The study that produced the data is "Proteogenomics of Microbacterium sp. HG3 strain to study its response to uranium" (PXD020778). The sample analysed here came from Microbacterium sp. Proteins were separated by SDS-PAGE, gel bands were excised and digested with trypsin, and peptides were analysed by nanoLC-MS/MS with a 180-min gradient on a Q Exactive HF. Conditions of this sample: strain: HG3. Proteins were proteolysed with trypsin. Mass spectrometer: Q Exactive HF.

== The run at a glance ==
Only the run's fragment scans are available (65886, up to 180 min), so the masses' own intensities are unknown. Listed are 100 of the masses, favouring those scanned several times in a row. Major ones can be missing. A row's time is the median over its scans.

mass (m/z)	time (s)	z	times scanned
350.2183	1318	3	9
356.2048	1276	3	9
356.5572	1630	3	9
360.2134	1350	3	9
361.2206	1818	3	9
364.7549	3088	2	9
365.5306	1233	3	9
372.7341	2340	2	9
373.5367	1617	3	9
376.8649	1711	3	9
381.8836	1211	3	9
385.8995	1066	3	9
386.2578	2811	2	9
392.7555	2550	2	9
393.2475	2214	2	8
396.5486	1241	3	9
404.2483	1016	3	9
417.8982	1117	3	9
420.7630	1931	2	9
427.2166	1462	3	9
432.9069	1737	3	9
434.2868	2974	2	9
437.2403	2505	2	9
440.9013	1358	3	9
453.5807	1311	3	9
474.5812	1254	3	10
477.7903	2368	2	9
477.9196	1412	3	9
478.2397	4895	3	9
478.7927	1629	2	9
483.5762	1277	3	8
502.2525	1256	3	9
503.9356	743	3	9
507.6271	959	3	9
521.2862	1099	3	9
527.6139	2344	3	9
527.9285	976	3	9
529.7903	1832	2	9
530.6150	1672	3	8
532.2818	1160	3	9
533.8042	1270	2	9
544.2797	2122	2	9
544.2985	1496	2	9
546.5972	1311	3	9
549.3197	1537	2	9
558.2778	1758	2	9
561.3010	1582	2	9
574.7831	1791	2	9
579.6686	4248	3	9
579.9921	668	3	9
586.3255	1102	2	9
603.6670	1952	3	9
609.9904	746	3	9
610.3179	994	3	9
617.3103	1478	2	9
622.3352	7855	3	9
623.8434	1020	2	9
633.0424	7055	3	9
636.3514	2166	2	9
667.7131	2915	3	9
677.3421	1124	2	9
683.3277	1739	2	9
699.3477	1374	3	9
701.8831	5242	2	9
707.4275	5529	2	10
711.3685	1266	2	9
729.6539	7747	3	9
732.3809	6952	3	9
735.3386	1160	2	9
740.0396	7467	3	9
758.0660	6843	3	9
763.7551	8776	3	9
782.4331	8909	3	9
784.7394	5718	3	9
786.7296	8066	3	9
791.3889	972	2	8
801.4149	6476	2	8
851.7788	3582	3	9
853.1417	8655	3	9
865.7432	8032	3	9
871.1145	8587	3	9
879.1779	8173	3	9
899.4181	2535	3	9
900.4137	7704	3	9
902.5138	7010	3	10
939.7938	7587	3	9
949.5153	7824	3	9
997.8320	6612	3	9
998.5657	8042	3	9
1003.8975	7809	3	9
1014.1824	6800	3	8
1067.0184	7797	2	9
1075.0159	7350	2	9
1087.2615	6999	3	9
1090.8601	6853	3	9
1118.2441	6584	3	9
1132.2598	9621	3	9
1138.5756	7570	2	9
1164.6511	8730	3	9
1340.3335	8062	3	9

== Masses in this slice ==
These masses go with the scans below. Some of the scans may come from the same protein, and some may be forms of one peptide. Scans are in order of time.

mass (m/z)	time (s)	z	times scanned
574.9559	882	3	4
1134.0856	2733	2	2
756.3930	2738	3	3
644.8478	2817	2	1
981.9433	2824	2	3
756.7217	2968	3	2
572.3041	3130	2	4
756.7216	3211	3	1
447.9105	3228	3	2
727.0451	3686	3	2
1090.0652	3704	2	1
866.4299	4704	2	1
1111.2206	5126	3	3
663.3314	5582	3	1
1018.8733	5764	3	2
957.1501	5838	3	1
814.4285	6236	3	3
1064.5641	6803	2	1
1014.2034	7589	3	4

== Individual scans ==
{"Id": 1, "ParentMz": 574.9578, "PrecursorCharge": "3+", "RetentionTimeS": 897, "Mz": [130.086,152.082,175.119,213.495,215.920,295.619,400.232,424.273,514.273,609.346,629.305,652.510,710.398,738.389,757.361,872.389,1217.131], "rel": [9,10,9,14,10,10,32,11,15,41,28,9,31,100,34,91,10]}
ID: RPVAANEIDGADNPAGR
Estimated confidence: near certain
Source protein: Membrane protein (RSA3_01720, A0A147FBW6, Microbacterium testaceum)
Matched peaks: 175.119: y1, 400.232: y4, 514.273: y5, 629.305: y6, 757.361: y8, 872.389: y9, 424.273: b4, 609.346: b6, 738.389: b7, 710.398: a7

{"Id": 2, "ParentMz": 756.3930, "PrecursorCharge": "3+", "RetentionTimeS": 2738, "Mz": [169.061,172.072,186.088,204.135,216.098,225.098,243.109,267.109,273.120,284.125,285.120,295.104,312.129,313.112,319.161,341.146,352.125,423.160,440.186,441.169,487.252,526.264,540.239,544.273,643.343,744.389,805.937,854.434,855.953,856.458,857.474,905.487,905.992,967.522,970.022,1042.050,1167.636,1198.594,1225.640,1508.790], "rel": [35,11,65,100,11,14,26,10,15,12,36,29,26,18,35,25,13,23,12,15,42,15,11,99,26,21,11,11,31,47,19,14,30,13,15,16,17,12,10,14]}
ID: ANGSQVTVGVRPEDITVGPADGK
Estimated confidence: near certain
Matched peaks: 204.135: y2, 319.161: y3, 487.252: y5, 544.273: y6, 643.343: y7, 744.389: y8, 857.474: y9, 1198.594: y12, 855.953: y17++, 905.487: y18++, 186.088: b2, 243.109: b3, 526.264: y6-H2O, 169.061: b2-NH3, 225.098: b3-H2O, 312.129: b4-H2O, 313.112: b4-NH3, 440.186: b5-H2O, 441.169: b5-NH3, 540.239: b6-NH3, 172.072: int NG, 216.098: int SQ, 273.120: int GSQ, 284.125: int PAD, 341.146: int GPAD, 856.458: y17++ M+1, 905.992: y18++ M+1

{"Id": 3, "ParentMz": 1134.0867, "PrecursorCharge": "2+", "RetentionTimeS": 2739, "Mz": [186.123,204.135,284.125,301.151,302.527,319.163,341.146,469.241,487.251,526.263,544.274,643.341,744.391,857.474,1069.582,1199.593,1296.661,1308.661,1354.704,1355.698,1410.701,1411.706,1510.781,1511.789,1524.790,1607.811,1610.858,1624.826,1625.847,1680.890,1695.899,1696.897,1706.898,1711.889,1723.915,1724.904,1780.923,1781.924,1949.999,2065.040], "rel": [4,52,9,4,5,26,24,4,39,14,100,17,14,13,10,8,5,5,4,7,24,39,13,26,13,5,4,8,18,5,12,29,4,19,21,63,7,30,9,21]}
The same neutral mass as scan 2, at another charge and at about the same time. Shared peaks include scan 2's y2, y3, y5, y6, y7, y8 and y9.
ID: ANGSQVTVGVRPEDITVGPADGK
Estimated confidence: very likely
Matched peaks: 204.135: y2, 319.163: y3, 487.251: y5, 544.274: y6, 643.341: y7, 744.391: y8, 857.474: y9, 1354.704: y13, 1510.781: y15, 1069.582: b11, 1410.701: b14, 1624.826: b16, 1723.915: b17, 1780.923: b18, 186.123: y2-H2O, 301.151: y3-H2O, 469.241: y5-H2O, 526.263: y6-H2O, 2065.040: y21-NH3, 1607.811: b16-NH3, 1695.899: a17, 284.125: int PAD, 341.146: int GPAD, 1411.706: b14 M+1

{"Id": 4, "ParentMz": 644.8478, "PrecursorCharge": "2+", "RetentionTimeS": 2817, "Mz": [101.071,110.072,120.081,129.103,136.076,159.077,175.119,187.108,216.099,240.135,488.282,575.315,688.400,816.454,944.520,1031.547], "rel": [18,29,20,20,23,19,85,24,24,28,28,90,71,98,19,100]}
ID: ASVSQQLSALER
Estimated confidence: near certain
Source protein: LysR family transcriptional regulator (MLI01_22480, A0A4Y4BBT1, Microbacterium maritypicum)
Matched peaks: 175.119: y1, 488.282: y4, 575.315: y5, 688.400: y6, 816.454: y7, 944.520: y8, 1031.547: y9, 159.077: b2, 240.135: b3-H2O, 187.108: int SV, 216.099: int SQ, 101.071: immonium Q

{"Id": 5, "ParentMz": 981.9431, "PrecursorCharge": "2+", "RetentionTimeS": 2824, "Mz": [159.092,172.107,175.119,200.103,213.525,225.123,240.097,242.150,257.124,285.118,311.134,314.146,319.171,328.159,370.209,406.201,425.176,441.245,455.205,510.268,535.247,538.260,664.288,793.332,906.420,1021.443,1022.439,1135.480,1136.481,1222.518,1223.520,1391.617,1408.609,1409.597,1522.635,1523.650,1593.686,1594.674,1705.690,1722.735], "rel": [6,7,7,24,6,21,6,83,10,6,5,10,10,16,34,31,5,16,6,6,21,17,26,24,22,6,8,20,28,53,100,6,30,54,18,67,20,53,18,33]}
ID: IQQANWSNDLEEESGSR
Estimated confidence: near certain
Source protein: DIP1984 family protein (F6W70_13150, A0AAD3ZYC1, Microbacterium maritypicum)
Matched peaks: 175.119: y1, 319.171: y3, 406.201: y4, 535.247: y5, 664.288: y6, 793.332: y7, 906.420: y8, 1021.443: y9, 1135.480: y10, 1222.518: y11, 1408.609: y12, 1522.635: y13, 1593.686: y14, 242.150: b2, 370.209: b3, 441.245: b4, 225.123: b2-NH3, 538.260: b5-NH3, 172.107: int QA-CO, 200.103: int QA, 257.124: int QQ, 314.146: int QAN, 328.159: int QQA, 159.092: immonium W

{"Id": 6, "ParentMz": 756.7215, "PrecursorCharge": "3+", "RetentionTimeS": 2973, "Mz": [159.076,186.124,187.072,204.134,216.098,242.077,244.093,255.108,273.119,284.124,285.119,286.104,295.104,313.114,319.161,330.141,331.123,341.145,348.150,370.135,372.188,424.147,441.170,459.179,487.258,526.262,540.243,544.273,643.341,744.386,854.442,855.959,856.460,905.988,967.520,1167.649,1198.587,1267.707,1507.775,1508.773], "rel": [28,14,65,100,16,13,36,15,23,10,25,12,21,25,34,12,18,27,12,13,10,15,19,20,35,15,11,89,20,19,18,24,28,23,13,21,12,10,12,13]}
Against scan 3, this peptide measures about 0.98 Da heavier. Recurring here: that scan's y2, y3, y5, y6, y7 and y8.
ID: AN[+0.9840]GSQVTVGVRPEDITVGPADGK
Estimated confidence: near certain
Matched peaks: 204.134: y2, 319.161: y3, 487.258: y5, 544.273: y6, 643.341: y7, 744.386: y8, 1198.587: y12, 855.959: y17++, 187.072: b2, 244.093: b3, 331.123: b4, 459.179: b5, 186.124: y2-H2O, 372.188: y4-H2O, 526.262: y6-H2O, 313.114: b4-H2O, 441.170: b5-H2O, 540.243: b6-H2O, 854.442: b17-NH3++, 159.076: a2, 216.098: a3, 255.108: int GSQ-H2O, 273.119: int GSQ, 284.124: int PAD, 341.145: int GPAD, 856.460: y17++ M+1

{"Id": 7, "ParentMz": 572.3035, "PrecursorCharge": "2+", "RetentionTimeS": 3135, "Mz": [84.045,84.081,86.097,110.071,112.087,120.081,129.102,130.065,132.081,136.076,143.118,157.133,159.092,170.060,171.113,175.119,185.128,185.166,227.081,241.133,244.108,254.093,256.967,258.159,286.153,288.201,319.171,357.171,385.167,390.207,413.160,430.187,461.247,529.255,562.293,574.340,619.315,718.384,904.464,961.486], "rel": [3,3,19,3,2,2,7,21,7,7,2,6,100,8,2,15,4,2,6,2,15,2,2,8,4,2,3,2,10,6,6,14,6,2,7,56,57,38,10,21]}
ID: no reliable match

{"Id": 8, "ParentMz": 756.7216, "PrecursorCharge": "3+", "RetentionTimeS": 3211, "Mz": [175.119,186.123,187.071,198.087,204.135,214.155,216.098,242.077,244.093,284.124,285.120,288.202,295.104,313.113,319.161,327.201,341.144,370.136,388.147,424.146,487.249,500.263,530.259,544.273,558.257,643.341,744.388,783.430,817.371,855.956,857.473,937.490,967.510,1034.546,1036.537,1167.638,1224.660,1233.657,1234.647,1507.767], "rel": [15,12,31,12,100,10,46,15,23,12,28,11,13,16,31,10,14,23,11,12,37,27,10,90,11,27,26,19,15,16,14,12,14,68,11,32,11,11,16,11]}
Same precursor as scan 6, but 4 min later. Recurring here: that scan's b3, y2, y3, y5, y6, y7, y8 and y17++.
ID: AN[+0.9840]GSQVTVGVRPEDITVGPADGK
Estimated confidence: very likely
Matched peaks: 204.135: y2, 319.161: y3, 487.249: y5, 544.273: y6, 643.341: y7, 744.388: y8, 857.473: y9, 855.956: y17++, 187.071: b2, 244.093: b3, 558.257: b6, 186.123: y2-H2O, 313.113: b4-H2O, 216.098: a3, 530.259: a6, 284.124: int PAD, 341.144: int GPAD, 388.147: int N[+0.9840]GSQ

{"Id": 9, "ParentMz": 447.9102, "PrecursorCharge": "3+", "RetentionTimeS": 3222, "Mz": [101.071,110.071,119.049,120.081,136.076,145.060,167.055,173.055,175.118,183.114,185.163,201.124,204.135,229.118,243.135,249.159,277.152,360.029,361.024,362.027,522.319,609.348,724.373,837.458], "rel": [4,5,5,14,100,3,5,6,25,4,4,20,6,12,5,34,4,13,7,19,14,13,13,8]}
ID: YLEVLDSPLHR
Estimated confidence: near certain
Matched peaks: 175.118: y1, 522.319: y4, 609.348: y5, 724.373: y6, 837.458: y7, 277.152: b2, 249.159: a2, 201.124: int EV-CO, 229.118: int EV, 243.135: int LE, 110.071: immonium H, 136.076: immonium Y

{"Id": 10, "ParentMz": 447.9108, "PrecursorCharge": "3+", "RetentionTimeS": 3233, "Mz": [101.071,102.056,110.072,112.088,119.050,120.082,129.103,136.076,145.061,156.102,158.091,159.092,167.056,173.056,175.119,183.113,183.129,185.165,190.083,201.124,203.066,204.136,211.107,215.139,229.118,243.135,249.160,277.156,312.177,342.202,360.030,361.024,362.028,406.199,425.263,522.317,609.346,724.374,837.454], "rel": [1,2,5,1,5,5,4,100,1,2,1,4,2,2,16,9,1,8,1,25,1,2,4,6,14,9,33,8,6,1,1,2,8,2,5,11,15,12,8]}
The same precursor as scan 9 and at about the same time. The peaks in common include scan 9's b2, y1, y4, y5, y6 and y7.
ID: YLEVLDSPLHR
Estimated confidence: near certain
Matched peaks: 175.119: y1, 312.177: y2, 425.263: y3, 522.317: y4, 609.346: y5, 724.374: y6, 837.454: y7, 277.156: b2, 406.199: b3, 158.091: y1-NH3, 249.160: a2, 201.124: int EV-CO, 203.066: int DS, 211.107: int EV-H2O, 215.139: int LE-CO, 229.118: int EV, 243.135: int LE, 342.202: int LEV, 102.056: immonium E, 110.072: immonium H, 112.088: immonium R-NH3, 136.076: immonium Y

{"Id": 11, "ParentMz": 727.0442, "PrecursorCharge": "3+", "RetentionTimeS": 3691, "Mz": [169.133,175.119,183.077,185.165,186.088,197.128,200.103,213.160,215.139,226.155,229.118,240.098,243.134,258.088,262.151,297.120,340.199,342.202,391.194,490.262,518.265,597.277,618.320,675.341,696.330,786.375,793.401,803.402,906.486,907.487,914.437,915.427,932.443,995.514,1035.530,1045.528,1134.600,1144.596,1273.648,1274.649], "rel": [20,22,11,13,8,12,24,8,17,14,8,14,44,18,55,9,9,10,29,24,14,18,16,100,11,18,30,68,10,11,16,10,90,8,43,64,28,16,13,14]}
ID: NPKPC[+57.0215]PVLEVIEQGQVESR
Estimated confidence: near certain
Matched peaks: 175.119: y1, 262.151: y2, 391.194: y3, 490.262: y4, 618.320: y5, 675.341: y6, 803.402: y7, 932.443: y8, 1045.528: y9, 1144.596: y10, 1273.648: y11, 340.199: b3, 597.277: b5, 793.401: b7, 906.486: b8, 1035.530: b9, 518.265: b9++, 1134.600: b10, 786.375: y7-NH3, 914.437: y8-H2O, 169.133: int PV-CO, 185.165: int VL-CO, 186.088: int QG, 197.128: int PV, 213.160: int VL, 215.139: int LE-CO, 226.155: int PK, 229.118: int EV, 243.134: int LE, 342.202: int VLE, 907.487: b8 M+1, 1274.649: y11 M+1

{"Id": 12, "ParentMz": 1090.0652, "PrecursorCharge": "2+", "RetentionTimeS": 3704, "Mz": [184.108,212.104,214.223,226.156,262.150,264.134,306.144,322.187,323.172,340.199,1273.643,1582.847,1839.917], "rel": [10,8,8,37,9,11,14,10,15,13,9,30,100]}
The same neutral mass as scan 11, at another charge and at about the same time. The peaks in common include that scan's b3, y2 and y11.
ID: NPKPC[+57.0215]PVLEVIEQGQVESR
Estimated confidence: very likely
Matched peaks: 262.150: y2, 1273.643: y11, 1582.847: y14, 1839.917: y16, 212.104: b2, 340.199: b3, 322.187: b3-H2O, 323.172: b3-NH3, 184.108: a2, 226.156: int PK

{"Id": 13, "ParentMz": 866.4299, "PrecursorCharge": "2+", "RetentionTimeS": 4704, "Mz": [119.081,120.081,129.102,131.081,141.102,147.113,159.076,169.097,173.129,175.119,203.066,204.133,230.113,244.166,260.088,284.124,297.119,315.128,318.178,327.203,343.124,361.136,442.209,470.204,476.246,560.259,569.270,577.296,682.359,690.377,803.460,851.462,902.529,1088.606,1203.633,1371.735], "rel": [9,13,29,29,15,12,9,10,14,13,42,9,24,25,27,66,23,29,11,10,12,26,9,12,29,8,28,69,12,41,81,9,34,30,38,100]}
ID: SDGTPADWVLITGTNGK
Estimated confidence: near certain
Matched peaks: 147.113: y1, 204.133: y2, 318.178: y3, 476.246: y5, 577.296: y6, 690.377: y7, 803.460: y8, 902.529: y9, 1088.606: y10, 1203.633: y11, 1371.735: y13, 203.066: b2, 260.088: b3, 361.136: b4, 129.102: y1-H2O, 560.259: y6-NH3, 343.124: b4-H2O, 131.081: int GT-CO, 141.102: int PA-CO, 159.076: int GT, 169.097: int PA, 284.124: int PAD, 470.204: int PADW, 569.270: int PADWV, 682.359: int PADWVL

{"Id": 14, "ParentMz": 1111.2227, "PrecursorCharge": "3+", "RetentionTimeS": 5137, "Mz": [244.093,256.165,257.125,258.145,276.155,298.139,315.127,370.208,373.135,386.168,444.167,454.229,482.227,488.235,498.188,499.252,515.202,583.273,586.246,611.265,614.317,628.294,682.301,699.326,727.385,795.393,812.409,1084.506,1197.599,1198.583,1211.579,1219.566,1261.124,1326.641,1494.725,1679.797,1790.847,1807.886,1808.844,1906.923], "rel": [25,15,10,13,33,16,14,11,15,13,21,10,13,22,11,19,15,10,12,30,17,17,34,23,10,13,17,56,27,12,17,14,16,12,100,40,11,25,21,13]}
ID: LAANEEAIVSELNAVQGQPAEIGGYYRPDEK
Estimated confidence: near certain
Matched peaks: 276.155: y2, 488.235: y4, 1084.506: y9, 1197.599: y10, 1326.641: y11, 1494.725: y13, 1679.797: y15, 1807.886: y16, 1906.923: y17, 256.165: b3, 370.208: b4, 499.252: b5, 628.294: b6, 699.326: b7, 812.409: b8, 258.145: y2-H2O, 1790.847: y16-NH3, 482.227: b5-NH3, 611.265: b6-NH3, 682.301: b7-NH3, 795.393: b8-NH3, 244.093: int NE, 257.125: int AAN, 298.139: int PAE, 373.135: int NEE, 386.168: int AANE

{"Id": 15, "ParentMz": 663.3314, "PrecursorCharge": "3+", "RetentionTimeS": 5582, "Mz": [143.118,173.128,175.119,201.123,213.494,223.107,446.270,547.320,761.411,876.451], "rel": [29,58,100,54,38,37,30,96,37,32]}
ID: TVQC[+57.0215]ILFSYDDVTGTLR
Estimated confidence: very likely
Matched peaks: 175.119: y1, 446.270: y4, 547.320: y5, 761.411: y7, 876.451: y8, 201.123: b2, 173.128: a2

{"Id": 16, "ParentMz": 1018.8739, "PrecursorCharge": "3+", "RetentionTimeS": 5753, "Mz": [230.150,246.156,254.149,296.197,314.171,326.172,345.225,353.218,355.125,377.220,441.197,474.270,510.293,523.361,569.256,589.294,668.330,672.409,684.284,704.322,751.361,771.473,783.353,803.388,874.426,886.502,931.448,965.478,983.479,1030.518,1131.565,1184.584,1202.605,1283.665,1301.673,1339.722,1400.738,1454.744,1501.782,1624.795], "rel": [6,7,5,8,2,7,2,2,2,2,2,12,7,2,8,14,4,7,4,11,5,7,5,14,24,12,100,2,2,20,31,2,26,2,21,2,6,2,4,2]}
ID: FTKPVVVDPVEGADVTVVATVGAVDDEVAR
Estimated confidence: near certain
Matched peaks: 246.156: y2, 345.225: y3, 589.294: y5, 704.322: y6, 803.388: y7, 874.426: y8, 931.448: y9, 1030.518: y10, 1131.565: y11, 1202.605: y12, 1301.673: y13, 1400.738: y14, 1501.782: y15, 377.220: b3, 474.270: b4, 672.409: b6, 771.473: b7, 886.502: b8, 1339.722: b13, 1454.744: b14, 1184.584: y12-H2O, 1283.665: y13-H2O, 230.150: int TK, 296.197: int PVV, 314.171: int VVD, 326.172: int PVE, 441.197: int DPVE, 510.293: int PVVVD, 569.256: int PVEGAD

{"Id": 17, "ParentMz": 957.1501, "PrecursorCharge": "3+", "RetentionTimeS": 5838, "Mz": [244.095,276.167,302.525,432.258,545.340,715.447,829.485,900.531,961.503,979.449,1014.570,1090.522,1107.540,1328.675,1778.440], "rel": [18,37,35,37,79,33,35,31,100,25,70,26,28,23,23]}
ID: EWVDAAHAVGALASYDQANANGILGVTR
Estimated confidence: very likely
Source protein: glycine dehydrogenase (aminomethyl-transferring) (F6W70_11045, A0AAD3ZY13, Microbacterium maritypicum)
Matched peaks: 276.167: y2, 432.258: y4, 545.340: y5, 715.447: y7, 829.485: y8, 900.531: y9, 1014.570: y10, 1328.675: y13, 979.449: b9, 1107.540: b11, 244.095: int DQ

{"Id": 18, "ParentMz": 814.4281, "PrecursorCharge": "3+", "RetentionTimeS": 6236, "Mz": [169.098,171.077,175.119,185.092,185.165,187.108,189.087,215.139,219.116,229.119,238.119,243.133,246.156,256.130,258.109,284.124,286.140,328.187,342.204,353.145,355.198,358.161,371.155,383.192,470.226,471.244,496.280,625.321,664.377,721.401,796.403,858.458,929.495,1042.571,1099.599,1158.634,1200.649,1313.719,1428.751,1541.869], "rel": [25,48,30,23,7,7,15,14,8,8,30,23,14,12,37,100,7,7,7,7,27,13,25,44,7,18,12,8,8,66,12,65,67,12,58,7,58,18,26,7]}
ID: TSSPADVLELDITGIAHGGTFIAR
Estimated confidence: near certain
Matched peaks: 175.119: y1, 246.156: y2, 664.377: y6, 721.401: y7, 858.458: y8, 929.495: y9, 1042.571: y10, 1099.599: y11, 1200.649: y12, 1428.751: y14, 189.087: b2, 171.077: b2-H2O, 258.109: b3-H2O, 169.098: int PA, 185.092: int SP, 215.139: int IT, 229.119: int LD, 238.119: int SPA-H2O, 243.133: int LE, 256.130: int SPA, 284.124: int PAD, 286.140: int ADV, 328.187: int DVL, 342.204: int VLE, 358.161: int ELD, 371.155: int SPAD, 383.192: int PADV, 471.244: int LELD, 496.280: int PADVL, 625.321: int PADVLE

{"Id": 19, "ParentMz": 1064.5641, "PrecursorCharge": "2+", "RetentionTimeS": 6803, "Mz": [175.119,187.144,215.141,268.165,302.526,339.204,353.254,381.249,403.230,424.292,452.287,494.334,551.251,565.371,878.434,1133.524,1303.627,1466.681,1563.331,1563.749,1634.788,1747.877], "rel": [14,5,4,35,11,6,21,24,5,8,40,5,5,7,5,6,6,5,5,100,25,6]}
ID: IPGLLAPYGLAMENLGDIDR
Estimated confidence: very likely
Source protein: D-arabinono-1,4-lactone oxidase (PWF71_11395, A0AAJ5SI63, Microbacterium maritypicum)
Matched peaks: 175.119: y1, 403.230: y3, 1133.524: y10, 1303.627: y12, 1563.749: y14, 1634.788: y15, 1747.877: y16, 268.165: b3, 381.249: b4, 494.334: b5, 565.371: b6, 353.254: a4, 452.287: int PGLLA

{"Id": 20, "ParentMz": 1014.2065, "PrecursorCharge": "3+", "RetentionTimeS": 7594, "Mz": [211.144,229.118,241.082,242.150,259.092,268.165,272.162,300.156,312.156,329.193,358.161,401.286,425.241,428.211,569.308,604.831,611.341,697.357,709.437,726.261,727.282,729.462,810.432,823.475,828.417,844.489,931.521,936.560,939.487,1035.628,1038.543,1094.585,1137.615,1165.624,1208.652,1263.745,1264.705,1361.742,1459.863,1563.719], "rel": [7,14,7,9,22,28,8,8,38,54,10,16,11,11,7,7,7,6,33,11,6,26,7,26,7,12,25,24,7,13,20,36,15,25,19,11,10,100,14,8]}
ID: unidentified

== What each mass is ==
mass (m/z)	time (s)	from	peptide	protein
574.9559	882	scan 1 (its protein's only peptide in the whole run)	RPVAANEIDGADNPAGR	Membrane protein (A0A147FBW6) (rests on one peptide)
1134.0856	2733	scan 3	ANGSQVTVGVRPEDITVGPADGK	-
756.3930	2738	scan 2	ANGSQVTVGVRPEDITVGPADGK	-
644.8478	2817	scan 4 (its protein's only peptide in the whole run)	ASVSQQLSALER	LysR family transcriptional regulator (A0A4Y4BBT1) (rests on one peptide)
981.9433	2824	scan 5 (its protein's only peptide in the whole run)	IQQANWSNDLEEESGSR	DIP1984 family protein (A0AAD3ZYC1) (rests on one peptide)
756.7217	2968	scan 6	AN[+0.9840]GSQVTVGVRPEDITVGPADGK	-
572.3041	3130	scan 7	no label	-
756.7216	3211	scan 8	AN[+0.9840]GSQVTVGVRPEDITVGPADGK	-
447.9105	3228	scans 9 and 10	YLEVLDSPLHR	-
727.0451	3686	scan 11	NPKPC[+57.0215]PVLEVIEQGQVESR	-
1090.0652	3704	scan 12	NPKPC[+57.0215]PVLEVIEQGQVESR	-
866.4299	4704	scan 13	SDGTPADWVLITGTNGK	-
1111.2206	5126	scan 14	LAANEEAIVSELNAVQGQPAEIGGYYRPDEK	-
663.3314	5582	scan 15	TVQC[+57.0215]ILFSYDDVTGTLR	-
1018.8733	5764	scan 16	FTKPVVVDPVEGADVTVVATVGAVDDEVAR	-
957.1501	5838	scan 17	EWVDAAHAVGALASYDQANANGILGVTR	glycine dehydrogenase (aminomethyl-transferring) (A0AAD3ZY13)
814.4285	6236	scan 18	TSSPADVLELDITGIAHGGTFIAR	-
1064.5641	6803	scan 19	IPGLLAPYGLAMENLGDIDR	D-arabinono-1,4-lactone oxidase (A0AAJ5SI63)
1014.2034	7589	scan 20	no label	-